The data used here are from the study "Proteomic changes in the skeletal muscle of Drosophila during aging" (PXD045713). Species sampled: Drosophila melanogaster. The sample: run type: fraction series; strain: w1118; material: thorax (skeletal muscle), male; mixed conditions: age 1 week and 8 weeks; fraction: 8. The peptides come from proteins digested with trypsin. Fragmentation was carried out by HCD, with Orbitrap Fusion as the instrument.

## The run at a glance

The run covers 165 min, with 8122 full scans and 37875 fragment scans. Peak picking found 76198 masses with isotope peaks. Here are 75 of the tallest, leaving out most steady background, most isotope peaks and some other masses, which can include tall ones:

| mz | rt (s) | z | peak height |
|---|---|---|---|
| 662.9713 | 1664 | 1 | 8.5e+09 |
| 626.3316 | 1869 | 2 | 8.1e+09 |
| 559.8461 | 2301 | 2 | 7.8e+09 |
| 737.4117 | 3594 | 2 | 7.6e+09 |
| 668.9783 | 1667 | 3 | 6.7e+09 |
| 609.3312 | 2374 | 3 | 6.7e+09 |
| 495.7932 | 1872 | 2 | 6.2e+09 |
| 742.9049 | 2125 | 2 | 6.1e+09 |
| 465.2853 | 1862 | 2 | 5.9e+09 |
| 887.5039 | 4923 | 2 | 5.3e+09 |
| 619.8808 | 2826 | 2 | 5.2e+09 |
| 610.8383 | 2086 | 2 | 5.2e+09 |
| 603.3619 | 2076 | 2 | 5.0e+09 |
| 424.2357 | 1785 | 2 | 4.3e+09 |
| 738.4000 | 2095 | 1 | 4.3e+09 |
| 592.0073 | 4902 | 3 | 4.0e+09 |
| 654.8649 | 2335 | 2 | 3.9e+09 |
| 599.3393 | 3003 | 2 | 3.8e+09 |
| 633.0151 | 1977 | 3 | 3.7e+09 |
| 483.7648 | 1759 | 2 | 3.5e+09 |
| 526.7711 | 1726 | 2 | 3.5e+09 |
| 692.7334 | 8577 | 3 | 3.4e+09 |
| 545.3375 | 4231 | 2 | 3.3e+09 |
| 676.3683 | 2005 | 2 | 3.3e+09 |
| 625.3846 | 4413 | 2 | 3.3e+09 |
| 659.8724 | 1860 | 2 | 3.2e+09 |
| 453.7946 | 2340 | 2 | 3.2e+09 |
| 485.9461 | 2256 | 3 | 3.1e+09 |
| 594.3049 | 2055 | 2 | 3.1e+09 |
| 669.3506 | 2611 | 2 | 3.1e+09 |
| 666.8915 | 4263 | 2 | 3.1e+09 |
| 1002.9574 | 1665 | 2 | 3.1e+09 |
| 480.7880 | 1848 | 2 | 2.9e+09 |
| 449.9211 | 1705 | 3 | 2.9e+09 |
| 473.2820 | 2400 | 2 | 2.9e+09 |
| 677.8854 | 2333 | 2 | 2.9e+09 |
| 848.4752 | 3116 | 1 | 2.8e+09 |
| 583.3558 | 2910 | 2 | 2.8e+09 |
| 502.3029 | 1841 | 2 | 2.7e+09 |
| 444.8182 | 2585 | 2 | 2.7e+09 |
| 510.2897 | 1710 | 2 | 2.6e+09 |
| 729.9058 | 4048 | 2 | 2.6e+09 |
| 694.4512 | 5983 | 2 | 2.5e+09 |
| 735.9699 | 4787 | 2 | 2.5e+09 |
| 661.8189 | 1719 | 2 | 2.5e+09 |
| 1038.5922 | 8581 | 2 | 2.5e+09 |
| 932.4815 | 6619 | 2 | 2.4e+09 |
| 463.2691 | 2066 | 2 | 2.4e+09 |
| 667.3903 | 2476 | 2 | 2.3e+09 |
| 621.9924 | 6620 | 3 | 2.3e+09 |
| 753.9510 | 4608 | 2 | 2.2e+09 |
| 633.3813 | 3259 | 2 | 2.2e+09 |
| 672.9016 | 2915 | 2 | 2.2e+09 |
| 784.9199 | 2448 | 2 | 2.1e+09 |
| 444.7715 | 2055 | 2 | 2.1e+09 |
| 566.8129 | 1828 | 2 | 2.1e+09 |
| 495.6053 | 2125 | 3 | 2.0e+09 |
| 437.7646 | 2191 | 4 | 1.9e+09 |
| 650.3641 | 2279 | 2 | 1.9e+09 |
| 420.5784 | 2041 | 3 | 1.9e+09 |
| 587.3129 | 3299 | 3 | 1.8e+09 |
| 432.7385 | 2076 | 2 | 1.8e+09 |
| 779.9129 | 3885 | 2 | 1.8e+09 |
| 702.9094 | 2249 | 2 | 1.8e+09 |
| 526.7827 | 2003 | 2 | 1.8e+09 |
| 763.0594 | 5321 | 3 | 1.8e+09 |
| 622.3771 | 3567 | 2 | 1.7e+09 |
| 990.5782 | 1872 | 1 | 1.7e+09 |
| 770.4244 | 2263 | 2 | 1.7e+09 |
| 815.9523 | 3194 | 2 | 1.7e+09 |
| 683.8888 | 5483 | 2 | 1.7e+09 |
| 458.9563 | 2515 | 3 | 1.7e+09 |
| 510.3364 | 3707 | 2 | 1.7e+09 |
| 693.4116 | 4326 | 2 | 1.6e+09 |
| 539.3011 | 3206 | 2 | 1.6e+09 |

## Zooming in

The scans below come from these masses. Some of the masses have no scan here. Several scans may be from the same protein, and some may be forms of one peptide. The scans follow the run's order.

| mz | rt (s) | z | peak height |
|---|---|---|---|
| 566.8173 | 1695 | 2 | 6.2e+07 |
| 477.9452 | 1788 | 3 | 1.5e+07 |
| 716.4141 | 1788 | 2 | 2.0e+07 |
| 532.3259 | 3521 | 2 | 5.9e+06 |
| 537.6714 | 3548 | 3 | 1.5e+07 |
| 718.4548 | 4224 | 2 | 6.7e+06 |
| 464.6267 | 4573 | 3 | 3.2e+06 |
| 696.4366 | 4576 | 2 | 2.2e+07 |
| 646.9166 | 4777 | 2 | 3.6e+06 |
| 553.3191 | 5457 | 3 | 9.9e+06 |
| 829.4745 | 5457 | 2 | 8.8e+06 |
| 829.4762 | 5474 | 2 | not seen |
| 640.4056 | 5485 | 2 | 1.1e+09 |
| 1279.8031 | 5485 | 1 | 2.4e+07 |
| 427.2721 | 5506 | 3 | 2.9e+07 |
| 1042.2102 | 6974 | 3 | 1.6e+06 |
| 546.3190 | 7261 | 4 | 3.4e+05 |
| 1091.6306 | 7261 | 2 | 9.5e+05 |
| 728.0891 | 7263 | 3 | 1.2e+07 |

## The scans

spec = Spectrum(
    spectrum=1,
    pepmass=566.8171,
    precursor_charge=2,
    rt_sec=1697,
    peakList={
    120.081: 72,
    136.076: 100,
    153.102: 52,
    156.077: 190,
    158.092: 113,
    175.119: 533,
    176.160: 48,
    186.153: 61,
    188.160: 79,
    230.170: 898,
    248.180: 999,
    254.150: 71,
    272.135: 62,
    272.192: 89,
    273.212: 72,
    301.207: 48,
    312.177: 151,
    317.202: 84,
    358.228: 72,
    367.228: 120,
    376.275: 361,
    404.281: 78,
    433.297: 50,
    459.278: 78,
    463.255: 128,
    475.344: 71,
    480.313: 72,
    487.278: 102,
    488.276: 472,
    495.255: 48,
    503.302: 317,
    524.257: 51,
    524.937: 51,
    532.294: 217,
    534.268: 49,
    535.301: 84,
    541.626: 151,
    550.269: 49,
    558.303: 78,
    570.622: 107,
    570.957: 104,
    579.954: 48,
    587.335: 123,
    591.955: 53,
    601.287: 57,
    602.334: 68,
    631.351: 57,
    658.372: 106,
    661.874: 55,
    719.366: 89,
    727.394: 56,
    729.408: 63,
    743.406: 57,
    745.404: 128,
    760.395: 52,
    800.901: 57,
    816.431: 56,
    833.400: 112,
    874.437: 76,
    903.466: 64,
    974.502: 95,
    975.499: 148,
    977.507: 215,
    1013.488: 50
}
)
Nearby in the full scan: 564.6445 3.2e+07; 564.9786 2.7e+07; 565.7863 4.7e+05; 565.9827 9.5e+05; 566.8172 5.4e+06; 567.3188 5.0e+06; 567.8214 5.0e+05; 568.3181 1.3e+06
Peak identities: 175.119 -> y1 +R; 816.431 -> y8; 317.202 -> b1 +(tmt)-S; 587.335 -> b4 +NGV; 658.372 -> b5 +A; 745.404 -> b6 +S; 158.092 -> y1-NH3; 272.135 -> y2-NH3; 727.394 -> b6-H2O; 558.303 -> prec-NH3^2; 230.170 -> whole tag
Proposed sequence: (tmt)-SNGVASVNR (prob. 0.90)
Source protein: Alpha-mannosidase (Q29QV3)

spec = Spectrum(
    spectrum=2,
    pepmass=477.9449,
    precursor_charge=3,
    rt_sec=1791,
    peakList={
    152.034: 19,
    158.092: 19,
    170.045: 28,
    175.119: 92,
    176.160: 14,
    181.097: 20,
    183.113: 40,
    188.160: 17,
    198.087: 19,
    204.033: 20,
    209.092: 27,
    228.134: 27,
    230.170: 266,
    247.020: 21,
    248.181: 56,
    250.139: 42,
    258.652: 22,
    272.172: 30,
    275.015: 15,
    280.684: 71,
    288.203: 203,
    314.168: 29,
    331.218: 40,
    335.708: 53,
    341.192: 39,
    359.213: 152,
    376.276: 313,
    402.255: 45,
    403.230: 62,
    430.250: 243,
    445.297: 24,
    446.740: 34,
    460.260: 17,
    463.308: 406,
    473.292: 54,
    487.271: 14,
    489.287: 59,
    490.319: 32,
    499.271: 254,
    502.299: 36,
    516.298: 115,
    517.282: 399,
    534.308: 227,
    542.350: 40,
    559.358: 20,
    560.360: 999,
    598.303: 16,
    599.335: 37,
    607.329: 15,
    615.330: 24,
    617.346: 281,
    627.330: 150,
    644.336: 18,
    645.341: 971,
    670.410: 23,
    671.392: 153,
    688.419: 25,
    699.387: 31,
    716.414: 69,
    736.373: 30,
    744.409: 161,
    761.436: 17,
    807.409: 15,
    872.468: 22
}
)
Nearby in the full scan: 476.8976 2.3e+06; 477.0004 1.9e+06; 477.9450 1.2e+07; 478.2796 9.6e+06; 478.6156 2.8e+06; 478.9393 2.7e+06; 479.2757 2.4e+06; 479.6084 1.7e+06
Peak identities: 376.276 -> y1 +K(tmt); 463.308 -> y2 +S; 560.360 -> y3 +P; 280.684 -> y3^2; 688.419 -> y4 +Q; 359.213 -> b1 +(tmt)-E; 430.250 -> b2 +A; 517.282 -> b3 +S; 645.341 -> b4 +Q; 744.409 -> b5 +V; 872.468 -> b6 +Q; 445.297 -> y2-H2O; 542.350 -> y3-H2O; 272.172 -> y3-NH3^2; 670.410 -> y4-H2O; 671.392 -> y4-NH3; 335.708 -> y4-H2O^2; 499.271 -> b3-H2O; 627.330 -> b4-H2O; 331.218 -> a1; 402.255 -> a2; 489.287 -> a3; 617.346 -> a4; 716.414 -> prec^2; 228.134 -> internal-QV; 230.170 -> whole tag
Proposed sequence: (tmt)-EASQVQPSK(tmt) (prob. 0.99)
Source protein: RE72291p (GM130, Q8IGK8)

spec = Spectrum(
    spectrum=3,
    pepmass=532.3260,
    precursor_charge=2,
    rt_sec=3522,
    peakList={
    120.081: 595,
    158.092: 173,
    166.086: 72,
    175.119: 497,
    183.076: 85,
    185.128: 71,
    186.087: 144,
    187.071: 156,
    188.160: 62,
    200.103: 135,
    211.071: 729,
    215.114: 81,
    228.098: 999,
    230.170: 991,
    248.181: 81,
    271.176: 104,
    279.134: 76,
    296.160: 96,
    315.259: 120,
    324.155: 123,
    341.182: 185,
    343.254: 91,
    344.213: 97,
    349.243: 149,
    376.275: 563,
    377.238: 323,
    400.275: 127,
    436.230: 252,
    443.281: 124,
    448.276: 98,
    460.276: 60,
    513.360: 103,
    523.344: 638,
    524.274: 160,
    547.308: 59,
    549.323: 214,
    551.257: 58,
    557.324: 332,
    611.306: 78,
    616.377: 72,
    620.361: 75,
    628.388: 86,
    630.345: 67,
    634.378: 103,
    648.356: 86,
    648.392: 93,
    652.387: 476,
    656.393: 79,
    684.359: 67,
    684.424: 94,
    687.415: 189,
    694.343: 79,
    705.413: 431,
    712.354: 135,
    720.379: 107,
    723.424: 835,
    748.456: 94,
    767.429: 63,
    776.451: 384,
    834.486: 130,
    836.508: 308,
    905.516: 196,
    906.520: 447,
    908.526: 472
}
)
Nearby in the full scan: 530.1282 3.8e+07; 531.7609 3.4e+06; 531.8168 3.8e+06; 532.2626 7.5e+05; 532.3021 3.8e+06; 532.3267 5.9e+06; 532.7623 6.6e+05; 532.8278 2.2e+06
Peak identities: 175.119 -> y1 +R; 616.377 -> y5; 687.415 -> y6 +A; 344.213 -> y6^2; 377.238 -> b1 +(tmt)-F; 448.276 -> b2 +A; 776.451 -> b5 +LTN; 158.092 -> y1-NH3; 271.176 -> y2-NH3; 349.243 -> a1; 748.456 -> a5; 120.081 -> immonium F; 230.170 -> whole tag
Proposed sequence: (tmt)-FALTNIR (prob. 0.45); (tmt)-FATVLQR (prob. 0.15)
Another sequence also explains some of the peaks.
Another precursor seems to contribute: (tmt)-IGINGFGR [z=2] - 400.275 -> b2; 436.230 -> y4; 513.360 -> b3; 684.424 -> b5; 720.379 -> y7

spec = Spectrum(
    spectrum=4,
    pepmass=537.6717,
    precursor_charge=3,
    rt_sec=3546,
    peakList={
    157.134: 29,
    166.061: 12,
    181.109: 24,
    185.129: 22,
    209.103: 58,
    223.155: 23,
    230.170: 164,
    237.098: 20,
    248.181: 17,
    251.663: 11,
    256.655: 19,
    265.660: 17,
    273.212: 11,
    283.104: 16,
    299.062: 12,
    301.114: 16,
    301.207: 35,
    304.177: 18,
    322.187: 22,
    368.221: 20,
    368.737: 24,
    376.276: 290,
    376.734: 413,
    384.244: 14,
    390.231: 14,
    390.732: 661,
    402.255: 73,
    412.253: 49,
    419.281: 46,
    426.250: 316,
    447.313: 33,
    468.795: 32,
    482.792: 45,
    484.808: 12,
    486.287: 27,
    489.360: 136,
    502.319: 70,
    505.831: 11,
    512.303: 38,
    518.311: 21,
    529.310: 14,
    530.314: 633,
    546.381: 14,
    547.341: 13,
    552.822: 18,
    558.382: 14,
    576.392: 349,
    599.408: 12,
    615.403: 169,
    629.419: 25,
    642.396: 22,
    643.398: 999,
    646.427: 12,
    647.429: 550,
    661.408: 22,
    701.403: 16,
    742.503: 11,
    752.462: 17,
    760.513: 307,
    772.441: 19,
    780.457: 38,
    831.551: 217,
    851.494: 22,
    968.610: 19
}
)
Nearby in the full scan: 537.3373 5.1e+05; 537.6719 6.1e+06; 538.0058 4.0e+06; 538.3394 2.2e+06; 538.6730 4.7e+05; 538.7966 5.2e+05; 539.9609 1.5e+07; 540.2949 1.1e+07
Peak identities: 376.276 -> y1 +K(tmt); 489.360 -> y2 +L; 576.392 -> y3 +S; 647.429 -> y4 +A; 760.513 -> y5 +I; 831.551 -> y6 +A; 968.610 -> y7 +H; 484.808 -> y7^2; 301.207 -> b1 +(tmt)-A; 402.255 -> b2 +T; 530.314 -> b3 +Q; 643.398 -> b4 +L; 780.457 -> b5 +H; 390.732 -> b5^2; 851.494 -> b6 +A; 426.250 -> b6^2; 482.792 -> b7^2 +I; 518.311 -> b8^2 +A; 558.382 -> y3-H2O; 629.419 -> y4-H2O; 742.503 -> y5-H2O; 384.244 -> b2-H2O; 512.303 -> b3-H2O; 552.822 -> b9-H2O^2; 273.212 -> a1; 502.319 -> a3; 615.403 -> a4; 752.462 -> a5; 157.134 -> internal-AI-CO; 181.109 -> internal-HA-CO; 185.129 -> internal-AI; 209.103 -> internal-HA; 322.187 -> internal-LHA; 230.170 -> whole tag
Proposed sequence: (tmt)-ATQLHAIASLK(tmt) (prob. 0.99)
Source protein: Sodium/potassium/calcium exchanger Nckx30C (Nckx30C, Q9U6A0)

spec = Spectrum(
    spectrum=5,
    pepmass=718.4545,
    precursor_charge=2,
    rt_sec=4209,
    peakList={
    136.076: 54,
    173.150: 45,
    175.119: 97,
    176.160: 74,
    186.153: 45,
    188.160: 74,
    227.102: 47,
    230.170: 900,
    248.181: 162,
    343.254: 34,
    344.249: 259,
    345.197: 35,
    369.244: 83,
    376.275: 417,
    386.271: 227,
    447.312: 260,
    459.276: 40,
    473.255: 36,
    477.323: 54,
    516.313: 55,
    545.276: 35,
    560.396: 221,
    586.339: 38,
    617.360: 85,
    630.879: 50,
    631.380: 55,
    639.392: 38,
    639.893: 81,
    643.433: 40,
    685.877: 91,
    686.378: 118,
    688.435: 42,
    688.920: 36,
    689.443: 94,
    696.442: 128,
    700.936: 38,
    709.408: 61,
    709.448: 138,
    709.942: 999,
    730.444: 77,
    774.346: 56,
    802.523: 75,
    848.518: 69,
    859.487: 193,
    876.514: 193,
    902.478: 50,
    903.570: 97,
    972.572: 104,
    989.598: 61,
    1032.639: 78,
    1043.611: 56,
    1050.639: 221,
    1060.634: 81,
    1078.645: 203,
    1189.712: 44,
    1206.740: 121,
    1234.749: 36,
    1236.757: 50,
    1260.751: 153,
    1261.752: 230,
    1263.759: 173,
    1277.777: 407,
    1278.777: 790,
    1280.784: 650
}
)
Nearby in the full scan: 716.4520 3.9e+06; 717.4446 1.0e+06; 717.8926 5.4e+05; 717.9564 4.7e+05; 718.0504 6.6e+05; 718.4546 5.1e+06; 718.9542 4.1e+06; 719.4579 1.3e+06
Peak identities: 376.275 -> y1 +K(tmt); 447.312 -> y2 +A; 560.396 -> y3 +L; 689.443 -> y4 +E; 802.523 -> y5 +L; 903.570 -> y6 +T; 1050.639 -> y7 +F; 386.271 -> b1 +(tmt)-R; 876.514 -> b5; 989.598 -> b6 +L; 1060.634 -> b7 +A; 516.313 -> b2-NH3; 617.360 -> b3-NH3; 730.444 -> b4-NH3; 859.487 -> b5-NH3; 972.572 -> b6-NH3; 1043.611 -> b7-NH3; 848.518 -> a5; 1032.639 -> a7; 709.448 -> prec-H2O^2; 709.942 -> prec-NH3^2; 230.170 -> whole tag
Proposed sequence: (tmt)-RFTLELAK(tmt) (prob. 0.99)
Source protein: Glutamate dehydrogenase, mitochondrial (Gdh, P54385)

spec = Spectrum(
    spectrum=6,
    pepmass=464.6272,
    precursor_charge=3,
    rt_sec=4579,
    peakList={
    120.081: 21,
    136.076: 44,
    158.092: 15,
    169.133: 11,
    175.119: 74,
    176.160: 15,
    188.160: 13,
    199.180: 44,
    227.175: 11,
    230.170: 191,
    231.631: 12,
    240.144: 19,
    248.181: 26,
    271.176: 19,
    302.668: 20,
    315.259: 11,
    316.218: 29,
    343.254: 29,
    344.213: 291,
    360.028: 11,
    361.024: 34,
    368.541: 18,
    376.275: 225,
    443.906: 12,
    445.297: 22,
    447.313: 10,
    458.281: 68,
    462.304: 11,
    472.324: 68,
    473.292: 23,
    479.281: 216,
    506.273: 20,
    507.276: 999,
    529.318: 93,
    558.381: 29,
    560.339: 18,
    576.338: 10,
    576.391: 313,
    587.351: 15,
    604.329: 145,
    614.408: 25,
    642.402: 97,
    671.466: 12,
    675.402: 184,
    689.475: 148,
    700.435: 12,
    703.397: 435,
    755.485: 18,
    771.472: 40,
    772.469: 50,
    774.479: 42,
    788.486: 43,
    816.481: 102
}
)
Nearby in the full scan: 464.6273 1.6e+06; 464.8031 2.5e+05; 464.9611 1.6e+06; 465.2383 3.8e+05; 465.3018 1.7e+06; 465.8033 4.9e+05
Peak identities: 376.275 -> y1 +K(tmt); 576.391 -> y3 +LS; 689.475 -> y4 +L; 344.213 -> b1 +(tmt)-N; 507.276 -> b2 +Y; 604.329 -> b3 +P; 703.397 -> b4 +V; 816.481 -> b5 +L; 445.297 -> y2-H2O; 558.381 -> y3-H2O; 671.466 -> y4-H2O; 316.218 -> a1; 479.281 -> a2; 576.338 -> a3; 675.402 -> a4; 788.486 -> a5; 199.180 -> internal-LL-CO; 227.175 -> internal-LL; 136.076 -> immonium Y; 230.170 -> whole tag
Proposed sequence: (tmt)-NYPVLLSK(tmt) (prob. 0.98)
Source protein: GH02741p3 (Dmel\CG42380, B7YZN4)

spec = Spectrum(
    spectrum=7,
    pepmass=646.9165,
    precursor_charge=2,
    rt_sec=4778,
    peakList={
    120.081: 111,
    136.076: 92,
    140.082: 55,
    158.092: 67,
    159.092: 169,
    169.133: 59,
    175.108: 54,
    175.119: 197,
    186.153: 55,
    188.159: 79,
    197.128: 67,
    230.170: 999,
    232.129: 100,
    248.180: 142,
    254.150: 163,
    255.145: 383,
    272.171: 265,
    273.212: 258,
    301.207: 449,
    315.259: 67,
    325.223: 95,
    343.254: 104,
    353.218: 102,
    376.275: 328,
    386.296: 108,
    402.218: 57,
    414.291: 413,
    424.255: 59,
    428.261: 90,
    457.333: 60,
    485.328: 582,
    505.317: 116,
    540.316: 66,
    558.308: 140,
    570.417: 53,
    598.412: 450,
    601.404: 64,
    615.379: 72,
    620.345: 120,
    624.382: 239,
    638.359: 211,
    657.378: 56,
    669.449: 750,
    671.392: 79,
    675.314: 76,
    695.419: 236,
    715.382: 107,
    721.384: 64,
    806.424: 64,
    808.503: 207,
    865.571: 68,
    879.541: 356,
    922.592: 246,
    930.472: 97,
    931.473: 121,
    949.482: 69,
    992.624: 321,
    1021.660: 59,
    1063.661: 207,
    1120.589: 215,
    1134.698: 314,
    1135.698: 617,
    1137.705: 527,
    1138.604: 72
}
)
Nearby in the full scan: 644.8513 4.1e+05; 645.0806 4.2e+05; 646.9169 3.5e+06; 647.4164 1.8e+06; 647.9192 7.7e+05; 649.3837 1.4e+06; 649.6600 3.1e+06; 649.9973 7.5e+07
Peak identities: 175.119 -> y1 +R; 272.171 -> y2 +P; 428.261 -> y4 +GV; 624.382 -> y6 +PV; 695.419 -> y7 +A; 808.503 -> y8 +I; 879.541 -> y9 +A; 992.624 -> y10 +L; 301.207 -> b1 +(tmt)-A; 414.291 -> b2 +L; 485.328 -> b3 +A; 598.412 -> b4 +I; 669.449 -> b5 +A; 865.571 -> b7 +PV; 922.592 -> b8 +G; 1021.660 -> b9 +V; 158.092 -> y1-NH3; 255.145 -> y2-NH3; 273.212 -> a1; 386.296 -> a2; 457.333 -> a3; 570.417 -> a4; 169.133 -> internal-PV-CO; 197.128 -> internal-PV; 254.150 -> internal-PVG; 353.218 -> internal-AIAP; 230.170 -> whole tag
Proposed sequence: (tmt)-ALAIAPVGVPR (prob. 0.99)
Source protein: LP04066p (C7LAC5)

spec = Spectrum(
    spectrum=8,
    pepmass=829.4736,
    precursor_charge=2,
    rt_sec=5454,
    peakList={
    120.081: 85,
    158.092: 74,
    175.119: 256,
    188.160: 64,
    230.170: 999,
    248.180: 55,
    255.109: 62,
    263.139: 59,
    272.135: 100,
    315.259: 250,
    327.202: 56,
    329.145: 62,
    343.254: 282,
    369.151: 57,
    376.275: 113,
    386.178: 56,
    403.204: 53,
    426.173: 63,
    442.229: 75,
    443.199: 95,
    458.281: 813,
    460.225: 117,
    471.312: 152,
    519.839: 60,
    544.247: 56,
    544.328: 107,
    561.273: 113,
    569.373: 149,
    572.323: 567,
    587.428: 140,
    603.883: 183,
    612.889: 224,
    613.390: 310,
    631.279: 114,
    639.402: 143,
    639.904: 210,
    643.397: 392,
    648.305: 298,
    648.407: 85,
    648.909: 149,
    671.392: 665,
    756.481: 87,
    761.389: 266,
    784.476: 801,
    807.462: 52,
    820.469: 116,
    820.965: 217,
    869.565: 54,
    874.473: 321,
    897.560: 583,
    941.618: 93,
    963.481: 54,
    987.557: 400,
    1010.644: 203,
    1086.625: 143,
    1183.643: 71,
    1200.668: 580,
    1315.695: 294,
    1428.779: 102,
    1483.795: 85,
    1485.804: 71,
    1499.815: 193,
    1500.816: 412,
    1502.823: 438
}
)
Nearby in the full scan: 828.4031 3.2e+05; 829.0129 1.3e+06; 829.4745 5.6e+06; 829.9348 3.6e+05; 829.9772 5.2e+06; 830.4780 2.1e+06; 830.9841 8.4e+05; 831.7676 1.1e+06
Peak identities: 175.119 -> y1 +R; 403.204 -> y4 +GGN; 460.225 -> y5 +G; 561.273 -> y6 +T; 648.305 -> y7 +S; 761.389 -> y8 +I; 874.473 -> y9 +L; 987.557 -> y10 +L; 1086.625 -> y11 +V; 1200.668 -> y12 +N; 1315.695 -> y13 +D; 343.254 -> b1 +(tmt)-L; 458.281 -> b2 +D; 572.323 -> b3 +N; 671.392 -> b4 +V; 784.476 -> b5 +L; 897.560 -> b6 +L; 1010.644 -> b7 +I; 158.092 -> y1-NH3; 272.135 -> y2-NH3; 386.178 -> y4-NH3; 443.199 -> y5-NH3; 544.247 -> y6-NH3; 631.279 -> y7-NH3; 1183.643 -> y12-NH3; 315.259 -> a1; 544.328 -> a3; 643.397 -> a4; 756.481 -> a5; 869.565 -> a6; 820.469 -> prec-H2O^2; 820.965 -> prec-NH3^2; 327.202 -> internal-NVL; 329.145 -> internal-DNV; 442.229 -> internal-DNVL; 230.170 -> whole tag
Proposed sequence: (tmt)-LDNVLLISTGGGNR (prob. 0.99)
Source protein: GPI inositol-deacylase (PGAP1, Q9W495)

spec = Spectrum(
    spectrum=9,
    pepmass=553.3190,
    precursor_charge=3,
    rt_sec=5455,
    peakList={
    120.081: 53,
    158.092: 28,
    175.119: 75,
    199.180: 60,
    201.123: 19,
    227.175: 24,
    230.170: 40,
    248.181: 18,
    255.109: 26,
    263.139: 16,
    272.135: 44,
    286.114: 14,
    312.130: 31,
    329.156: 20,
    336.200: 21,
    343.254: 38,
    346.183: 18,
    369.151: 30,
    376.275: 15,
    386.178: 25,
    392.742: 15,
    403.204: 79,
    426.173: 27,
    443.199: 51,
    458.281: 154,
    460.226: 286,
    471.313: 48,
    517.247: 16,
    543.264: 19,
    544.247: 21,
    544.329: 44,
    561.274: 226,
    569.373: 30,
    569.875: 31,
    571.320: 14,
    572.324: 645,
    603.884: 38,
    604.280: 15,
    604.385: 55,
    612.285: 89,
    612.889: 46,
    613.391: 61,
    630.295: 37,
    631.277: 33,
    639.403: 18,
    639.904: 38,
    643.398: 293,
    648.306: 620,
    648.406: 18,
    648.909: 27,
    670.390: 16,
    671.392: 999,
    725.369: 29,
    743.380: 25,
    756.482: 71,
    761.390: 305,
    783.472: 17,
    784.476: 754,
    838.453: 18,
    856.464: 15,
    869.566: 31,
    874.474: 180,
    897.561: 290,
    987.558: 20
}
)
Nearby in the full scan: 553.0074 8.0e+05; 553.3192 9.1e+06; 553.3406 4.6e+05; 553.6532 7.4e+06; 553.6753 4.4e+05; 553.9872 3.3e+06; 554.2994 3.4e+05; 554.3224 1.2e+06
The same neutral mass as scan 8, in a different charge state and at about the same time. Shared peaks include scan 8's y1, y4, y5, y6, y7, y8, y9 and y10.
Peak identities: 175.119 -> y1 +R; 346.183 -> y3 +GN; 403.204 -> y4 +G; 460.226 -> y5 +G; 561.274 -> y6 +T; 648.306 -> y7 +S; 761.390 -> y8 +I; 874.474 -> y9 +L; 987.558 -> y10 +L; 343.254 -> b1 +(tmt)-L; 458.281 -> b2 +D; 572.324 -> b3 +N; 671.392 -> b4 +V; 784.476 -> b5 +L; 897.561 -> b6 +L; 158.092 -> y1-NH3; 272.135 -> y2-NH3; 329.156 -> y3-NH3; 386.178 -> y4-NH3; 443.199 -> y5-NH3; 543.264 -> y6-H2O; 544.247 -> y6-NH3; 630.295 -> y7-H2O; 631.277 -> y7-NH3; 743.380 -> y8-H2O; 856.464 -> y9-H2O; 544.329 -> a3; 643.398 -> a4; 756.482 -> a5; 869.566 -> a6; 199.180 -> internal-LL-CO; 201.123 -> internal-IS; 227.175 -> internal-LL; 286.114 -> internal-GGGN; 230.170 -> whole tag
Proposed sequence: (tmt)-LDNVLLISTGGGNR (prob. 0.99)
Source protein: GPI inositol-deacylase (PGAP1, Q9W495)

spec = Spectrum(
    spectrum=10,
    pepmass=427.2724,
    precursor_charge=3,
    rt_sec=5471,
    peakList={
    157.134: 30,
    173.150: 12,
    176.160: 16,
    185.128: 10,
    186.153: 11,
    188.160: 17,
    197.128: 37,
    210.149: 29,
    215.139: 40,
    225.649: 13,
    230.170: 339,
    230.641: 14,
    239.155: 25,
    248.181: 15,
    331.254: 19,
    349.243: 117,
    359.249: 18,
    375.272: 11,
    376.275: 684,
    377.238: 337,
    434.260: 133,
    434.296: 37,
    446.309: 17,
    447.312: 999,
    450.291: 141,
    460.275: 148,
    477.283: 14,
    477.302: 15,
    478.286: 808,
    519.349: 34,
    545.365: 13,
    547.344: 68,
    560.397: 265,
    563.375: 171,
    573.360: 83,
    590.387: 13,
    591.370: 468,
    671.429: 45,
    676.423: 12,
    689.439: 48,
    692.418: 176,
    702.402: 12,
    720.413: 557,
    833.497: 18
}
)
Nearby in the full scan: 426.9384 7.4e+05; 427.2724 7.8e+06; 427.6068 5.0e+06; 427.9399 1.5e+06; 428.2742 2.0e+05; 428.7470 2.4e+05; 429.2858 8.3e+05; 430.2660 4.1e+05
Relative to scan 5, the neutral mass is about 156.10 Da lighter. The peaks in common include scan 5's y1, y2, y3 and y4. Moved by the same mass: that scan's b5 to 720.413 (b4 here), b6 to 833.497 (b5 here).
Peak identities: 376.275 -> y1 +K(tmt); 447.312 -> y2 +A; 560.397 -> y3 +L; 689.439 -> y4 +E; 377.238 -> b1 +(tmt)-F; 478.286 -> b2 +T; 591.370 -> b3 +L; 720.413 -> b4 +E; 833.497 -> b5 +L; 359.249 -> y1-NH3; 671.429 -> y4-H2O; 460.275 -> b2-H2O; 573.360 -> b3-H2O; 702.402 -> b4-H2O; 349.243 -> a1; 450.291 -> a2; 563.375 -> a3; 692.418 -> a4; 157.134 -> internal-LA-CO; 185.128 -> internal-LA; 197.128 -> internal-TL-H2O; 215.139 -> internal-TL; 230.170 -> whole tag
Proposed sequence: (tmt)-FTLELAK(tmt) (prob. 0.98)
Source protein: Glutamate dehydrogenase, mitochondrial (Gdh, P54385)

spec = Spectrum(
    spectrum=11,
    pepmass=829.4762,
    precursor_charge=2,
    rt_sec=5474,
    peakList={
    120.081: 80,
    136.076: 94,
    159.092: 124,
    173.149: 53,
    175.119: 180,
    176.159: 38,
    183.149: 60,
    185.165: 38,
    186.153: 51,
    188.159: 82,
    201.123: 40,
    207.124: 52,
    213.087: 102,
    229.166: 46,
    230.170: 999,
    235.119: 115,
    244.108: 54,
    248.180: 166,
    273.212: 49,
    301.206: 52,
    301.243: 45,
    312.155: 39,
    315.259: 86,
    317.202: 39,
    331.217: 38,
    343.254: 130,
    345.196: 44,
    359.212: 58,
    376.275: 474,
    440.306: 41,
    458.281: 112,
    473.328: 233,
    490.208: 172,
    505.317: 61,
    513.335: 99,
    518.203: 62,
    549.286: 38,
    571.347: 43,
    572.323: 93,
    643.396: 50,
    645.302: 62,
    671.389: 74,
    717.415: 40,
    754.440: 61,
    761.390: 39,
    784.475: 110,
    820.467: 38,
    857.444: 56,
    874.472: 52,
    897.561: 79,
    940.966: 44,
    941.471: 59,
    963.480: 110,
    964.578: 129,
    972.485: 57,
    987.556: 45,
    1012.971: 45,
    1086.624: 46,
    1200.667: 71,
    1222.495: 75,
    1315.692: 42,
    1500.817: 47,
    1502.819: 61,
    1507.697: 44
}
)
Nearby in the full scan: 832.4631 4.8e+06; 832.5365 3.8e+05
The same neutral mass as scan 9, at another charge and at about the same time. Shared peaks include that scan's b3, b4, b5, b6, y1, y8, y9 and y10.
Peak identities: 175.119 -> y1 +R; 761.390 -> y8; 874.472 -> y9 +L; 987.556 -> y10 +L; 1086.624 -> y11 +V; 1200.667 -> y12 +N; 1315.692 -> y13 +D; 343.254 -> b1 +(tmt)-L; 458.281 -> b2 +D; 572.323 -> b3 +N; 671.389 -> b4 +V; 784.475 -> b5 +L; 897.561 -> b6 +L; 857.444 -> y9-NH3; 315.259 -> a1; 643.396 -> a4; 820.467 -> prec-H2O^2; 230.170 -> whole tag
Proposed sequence: (tmt)-LDNVLLISTGGGNR (prob. 0.99)
Source protein: GPI inositol-deacylase (PGAP1, Q9W495)

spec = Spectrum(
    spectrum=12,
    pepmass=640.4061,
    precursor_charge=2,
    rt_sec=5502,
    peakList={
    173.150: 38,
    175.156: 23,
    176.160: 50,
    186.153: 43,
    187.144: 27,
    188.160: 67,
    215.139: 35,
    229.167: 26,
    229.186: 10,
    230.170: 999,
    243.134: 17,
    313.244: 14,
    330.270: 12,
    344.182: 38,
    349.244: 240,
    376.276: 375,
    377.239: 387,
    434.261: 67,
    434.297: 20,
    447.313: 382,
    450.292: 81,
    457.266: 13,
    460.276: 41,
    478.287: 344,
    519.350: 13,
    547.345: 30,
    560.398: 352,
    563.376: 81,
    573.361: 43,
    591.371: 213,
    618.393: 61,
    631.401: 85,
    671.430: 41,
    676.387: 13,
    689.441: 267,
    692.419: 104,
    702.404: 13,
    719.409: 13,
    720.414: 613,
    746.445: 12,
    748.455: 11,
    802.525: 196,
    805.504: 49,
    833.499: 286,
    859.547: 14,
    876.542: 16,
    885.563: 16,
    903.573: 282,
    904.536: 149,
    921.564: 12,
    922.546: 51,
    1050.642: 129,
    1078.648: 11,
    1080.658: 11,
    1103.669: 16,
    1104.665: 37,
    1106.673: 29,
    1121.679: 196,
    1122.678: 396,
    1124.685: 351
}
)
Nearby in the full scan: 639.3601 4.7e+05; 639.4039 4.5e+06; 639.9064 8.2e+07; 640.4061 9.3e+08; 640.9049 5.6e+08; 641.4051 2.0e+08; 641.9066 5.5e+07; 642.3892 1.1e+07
The same neutral mass as scan 10, in a different charge state. Shared peaks include scan 10's b2, b3, b4, b5, y1, y2, y3 and y4.
Peak identities: 376.276 -> y1 +K(tmt); 447.313 -> y2 +A; 560.398 -> y3 +L; 689.441 -> y4 +E; 802.525 -> y5 +L; 903.573 -> y6 +T; 377.239 -> b1 +(tmt)-F; 478.287 -> b2 +T; 591.371 -> b3 +L; 720.414 -> b4 +E; 833.499 -> b5 +L; 904.536 -> b6 +A; 671.430 -> y4-H2O; 885.563 -> y6-H2O; 460.276 -> b2-H2O; 573.361 -> b3-H2O; 702.404 -> b4-H2O; 349.244 -> a1; 450.292 -> a2; 563.376 -> a3; 692.419 -> a4; 805.504 -> a5; 876.542 -> a6; 631.401 -> prec-H2O^2; 187.144 -> internal-TL-CO; 215.139 -> internal-TL; 243.134 -> internal-LE; 344.182 -> internal-TLE; 457.266 -> internal-TLEL; 230.170 -> whole tag
Proposed sequence: (tmt)-FTLELAK(tmt) (prob. 0.99)
Source protein: Glutamate dehydrogenase, mitochondrial (Gdh, P54385)

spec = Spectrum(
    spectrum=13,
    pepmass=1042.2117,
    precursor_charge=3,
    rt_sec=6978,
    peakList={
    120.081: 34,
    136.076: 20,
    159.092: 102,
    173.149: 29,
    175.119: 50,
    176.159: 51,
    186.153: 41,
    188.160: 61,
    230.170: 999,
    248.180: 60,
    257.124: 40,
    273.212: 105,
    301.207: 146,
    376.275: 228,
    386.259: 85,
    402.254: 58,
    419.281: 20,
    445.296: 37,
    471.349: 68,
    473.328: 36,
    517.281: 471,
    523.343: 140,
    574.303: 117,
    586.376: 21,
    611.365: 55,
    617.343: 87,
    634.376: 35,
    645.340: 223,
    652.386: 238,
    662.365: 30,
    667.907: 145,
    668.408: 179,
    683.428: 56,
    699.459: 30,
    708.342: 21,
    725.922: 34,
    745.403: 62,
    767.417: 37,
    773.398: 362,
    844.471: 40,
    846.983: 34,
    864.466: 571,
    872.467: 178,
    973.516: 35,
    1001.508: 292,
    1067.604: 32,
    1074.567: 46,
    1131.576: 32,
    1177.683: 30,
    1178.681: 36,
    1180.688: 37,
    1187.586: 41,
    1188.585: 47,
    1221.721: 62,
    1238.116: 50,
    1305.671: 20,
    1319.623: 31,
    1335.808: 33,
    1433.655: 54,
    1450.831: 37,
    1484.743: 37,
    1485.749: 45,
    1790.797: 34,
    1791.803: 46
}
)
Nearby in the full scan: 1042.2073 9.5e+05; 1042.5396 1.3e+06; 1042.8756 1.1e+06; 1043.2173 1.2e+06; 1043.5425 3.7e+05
Peak identities: 376.275 -> y1 +K(tmt); 523.343 -> y2 +F; 652.386 -> y3 +E; 767.417 -> y4 +D; 864.466 -> y5 +P; 1221.721 -> y6 +K(tmt); 611.365 -> y6^2; 667.907 -> y7^2 +L; 301.207 -> b1 +(tmt)-A; 402.254 -> b2 +T; 517.281 -> b3 +D; 574.303 -> b4 +G; 645.340 -> b5 +A; 773.398 -> b6 +Q; 872.467 -> b7 +V; 1001.508 -> b8 +E; 1187.586 -> b9 +W; 1433.655 -> b11 +MD; 1790.797 -> b14 +ELD; 634.376 -> y3-H2O; 273.212 -> a1; 617.343 -> a5; 745.403 -> a6; 844.471 -> a7; 973.516 -> a8; 257.124 -> internal-GAQ; 471.349 -> internal-LK(tmt); 586.376 -> internal-DLK(tmt); 683.428 -> internal-DLK(tmt)P; 699.459 -> internal-LDLK(tmt); 120.081 -> immonium F; 159.092 -> immonium W; 230.170 -> whole tag; 668.408 -> y7^2 iso1; 1188.585 -> b9 iso1; 1791.803 -> b14 iso1
Proposed sequence: (tmt)-ATDGAQVEWMDELDLK(tmt)PDEFK(tmt) (prob. 0.99)
Source protein: Alpha-methylacyl-CoA racemase, isoform A (Amacr, Q9VIK0)

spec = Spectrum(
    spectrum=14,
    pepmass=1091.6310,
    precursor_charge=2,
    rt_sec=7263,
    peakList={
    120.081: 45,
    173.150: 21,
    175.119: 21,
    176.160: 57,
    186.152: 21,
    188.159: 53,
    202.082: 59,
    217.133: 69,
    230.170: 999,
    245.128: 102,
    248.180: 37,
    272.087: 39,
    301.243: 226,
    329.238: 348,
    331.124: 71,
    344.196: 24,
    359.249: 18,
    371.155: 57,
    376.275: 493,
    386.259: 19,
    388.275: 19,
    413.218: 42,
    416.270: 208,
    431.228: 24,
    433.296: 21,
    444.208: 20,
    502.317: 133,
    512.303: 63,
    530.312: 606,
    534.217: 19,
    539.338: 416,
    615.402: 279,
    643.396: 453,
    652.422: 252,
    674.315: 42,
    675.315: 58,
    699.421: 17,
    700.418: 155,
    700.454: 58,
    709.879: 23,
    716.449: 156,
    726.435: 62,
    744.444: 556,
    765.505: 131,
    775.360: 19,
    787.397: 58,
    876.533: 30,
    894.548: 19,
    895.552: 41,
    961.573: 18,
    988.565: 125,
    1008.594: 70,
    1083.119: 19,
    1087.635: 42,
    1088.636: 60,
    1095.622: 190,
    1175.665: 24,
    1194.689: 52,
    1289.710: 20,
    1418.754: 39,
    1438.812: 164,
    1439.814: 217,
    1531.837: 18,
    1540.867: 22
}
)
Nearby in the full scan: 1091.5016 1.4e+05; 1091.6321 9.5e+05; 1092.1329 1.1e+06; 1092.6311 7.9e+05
Peak identities: 376.275 -> y1 +K(tmt); 539.338 -> y2 +Y; 652.422 -> y3 +L; 765.505 -> y4 +L; 894.548 -> y5 +E; 1008.594 -> y6 +N; 1095.622 -> y7 +S; 1194.689 -> y8 +V; 1438.812 -> y10 +PF; 329.238 -> b1 +(tmt)-V; 416.270 -> b2 +S; 530.312 -> b3 +N; 643.396 -> b4 +L; 744.444 -> b5 +T; 988.565 -> b7 +PF; 1087.635 -> b8 +V; 359.249 -> y1-NH3; 876.533 -> y5-H2O; 512.303 -> b3-H2O; 726.435 -> b5-H2O; 301.243 -> a1; 388.275 -> a2; 502.317 -> a3; 615.402 -> a4; 716.449 -> a5; 1083.119 -> prec-NH3^2; 202.082 -> internal-SN; 217.133 -> internal-PF-CO; 245.128 -> internal-PF; 331.124 -> internal-SNE; 344.196 -> internal-PFV; 431.228 -> internal-PFVS; 444.208 -> internal-SNEL; 674.315 -> internal-PFVSNE; 120.081 -> immonium F; 230.170 -> whole tag; 1439.814 -> y10 iso1
Proposed sequence: (tmt)-VSNLTPFVSNELLYK(tmt) (prob. 0.99)
Source protein: Protein no-on-transient A (nonA, Q04047)

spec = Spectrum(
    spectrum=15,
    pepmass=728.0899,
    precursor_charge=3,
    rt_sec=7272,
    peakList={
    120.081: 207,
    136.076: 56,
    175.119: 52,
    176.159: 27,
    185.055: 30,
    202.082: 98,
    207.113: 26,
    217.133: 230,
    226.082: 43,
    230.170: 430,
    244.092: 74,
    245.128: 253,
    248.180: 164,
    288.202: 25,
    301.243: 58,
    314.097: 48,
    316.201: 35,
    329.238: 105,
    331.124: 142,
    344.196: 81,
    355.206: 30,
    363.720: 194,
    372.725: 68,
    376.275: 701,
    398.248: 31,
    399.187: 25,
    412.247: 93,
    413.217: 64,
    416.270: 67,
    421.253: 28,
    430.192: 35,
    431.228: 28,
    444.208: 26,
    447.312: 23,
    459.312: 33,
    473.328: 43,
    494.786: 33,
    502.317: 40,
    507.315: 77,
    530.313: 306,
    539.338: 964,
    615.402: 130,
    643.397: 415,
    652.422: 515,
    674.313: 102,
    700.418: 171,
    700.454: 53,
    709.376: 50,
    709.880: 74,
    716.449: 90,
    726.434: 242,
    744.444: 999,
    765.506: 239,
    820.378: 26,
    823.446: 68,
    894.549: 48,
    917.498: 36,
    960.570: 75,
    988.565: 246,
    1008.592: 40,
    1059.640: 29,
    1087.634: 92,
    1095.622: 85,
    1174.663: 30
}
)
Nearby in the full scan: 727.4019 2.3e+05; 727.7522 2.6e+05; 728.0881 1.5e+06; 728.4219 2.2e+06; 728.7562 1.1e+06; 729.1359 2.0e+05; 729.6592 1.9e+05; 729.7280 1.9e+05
Same neutral mass as scan 14, at another charge and at about the same time. Recurring here: scan 14's b8, y1, y2, y3, y4, y5, y6 and y7.
Peak identities: 376.275 -> y1 +K(tmt); 539.338 -> y2 +Y; 652.422 -> y3 +L; 765.506 -> y4 +L; 894.549 -> y5 +E; 1008.592 -> y6 +N; 1095.622 -> y7 +S; 329.238 -> b1 +(tmt)-V; 416.270 -> b2 +S; 530.313 -> b3 +N; 643.397 -> b4 +L; 744.444 -> b5 +T; 988.565 -> b7 +PF; 1087.634 -> b8 +V; 1174.663 -> b9 +S; 726.434 -> b5-H2O; 301.243 -> a1; 502.317 -> a3; 615.402 -> a4; 716.449 -> a5; 960.570 -> a7; 1059.640 -> a8; 202.082 -> internal-SN; 217.133 -> internal-PF-CO; 226.082 -> internal-NE-H2O; 244.092 -> internal-NE; 245.128 -> internal-PF; 331.124 -> internal-SNE; 344.196 -> internal-PFV; 430.192 -> internal-VSNE; 431.228 -> internal-PFVS; 444.208 -> internal-SNEL; 674.313 -> internal-PFVSNE; 120.081 -> immonium F; 136.076 -> immonium Y; 230.170 -> whole tag
Proposed sequence: (tmt)-VSNLTPFVSNELLYK(tmt) (prob. 0.99)
Source protein: Protein no-on-transient A (nonA, Q04047)

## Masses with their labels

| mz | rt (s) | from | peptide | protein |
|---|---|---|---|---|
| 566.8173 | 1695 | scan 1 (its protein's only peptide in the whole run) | (tmt)-SNGVASVNR | Alpha-mannosidase (Q29QV3) (rests on one peptide) |
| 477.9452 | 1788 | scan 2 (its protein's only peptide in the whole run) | (tmt)-EASQVQPSK(tmt) | GM130 (rests on one peptide) |
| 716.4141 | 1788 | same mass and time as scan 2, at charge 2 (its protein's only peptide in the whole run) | (tmt)-EASQVQPSK(tmt) | GM130 (rests on one peptide) |
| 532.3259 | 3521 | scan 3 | (tmt)-FALTNIR (only a guess) | - |
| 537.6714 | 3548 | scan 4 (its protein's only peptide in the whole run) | (tmt)-ATQLHAIASLK(tmt) | Nckx30C (rests on one peptide) |
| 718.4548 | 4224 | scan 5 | (tmt)-RFTLELAK(tmt) | Gdh |
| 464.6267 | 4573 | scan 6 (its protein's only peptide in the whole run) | (tmt)-NYPVLLSK(tmt) | GH02741p3 (B7YZN4) (rests on one peptide) |
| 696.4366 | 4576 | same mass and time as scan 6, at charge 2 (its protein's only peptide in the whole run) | (tmt)-NYPVLLSK(tmt) | GH02741p3 (B7YZN4) (rests on one peptide) |
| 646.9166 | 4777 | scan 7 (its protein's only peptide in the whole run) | (tmt)-ALAIAPVGVPR | LP04066p (C7LAC5) (rests on one peptide) |
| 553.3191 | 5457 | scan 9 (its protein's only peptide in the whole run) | (tmt)-LDNVLLISTGGGNR | PGAP1 (rests on one peptide) |
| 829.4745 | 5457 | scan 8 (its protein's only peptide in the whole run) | (tmt)-LDNVLLISTGGGNR | PGAP1 (rests on one peptide) |
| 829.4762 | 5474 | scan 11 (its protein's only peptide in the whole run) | (tmt)-LDNVLLISTGGGNR | PGAP1 (rests on one peptide) |
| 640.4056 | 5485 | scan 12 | (tmt)-FTLELAK(tmt) | Gdh |
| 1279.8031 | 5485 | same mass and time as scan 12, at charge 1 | (tmt)-FTLELAK(tmt) | Gdh |
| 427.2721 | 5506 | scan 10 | (tmt)-FTLELAK(tmt) | Gdh |
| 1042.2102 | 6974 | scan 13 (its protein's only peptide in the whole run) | (tmt)-ATDGAQVEWMDELDLK(tmt)PDEFK(tmt) | Amacr (rests on one peptide) |
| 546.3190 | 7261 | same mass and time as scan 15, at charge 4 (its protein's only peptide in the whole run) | (tmt)-VSNLTPFVSNELLYK(tmt) | nonA (rests on one peptide) |
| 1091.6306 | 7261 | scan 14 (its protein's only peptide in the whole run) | (tmt)-VSNLTPFVSNELLYK(tmt) | nonA (rests on one peptide) |
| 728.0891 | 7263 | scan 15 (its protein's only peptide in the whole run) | (tmt)-VSNLTPFVSNELLYK(tmt) | nonA (rests on one peptide) |

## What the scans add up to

- Scans 5, 10 and 12: 2 peptides of Glutamate dehydrogenase, mitochondrial (Gdh, P54385). These scans cover residues 195-202 of its 562 residues.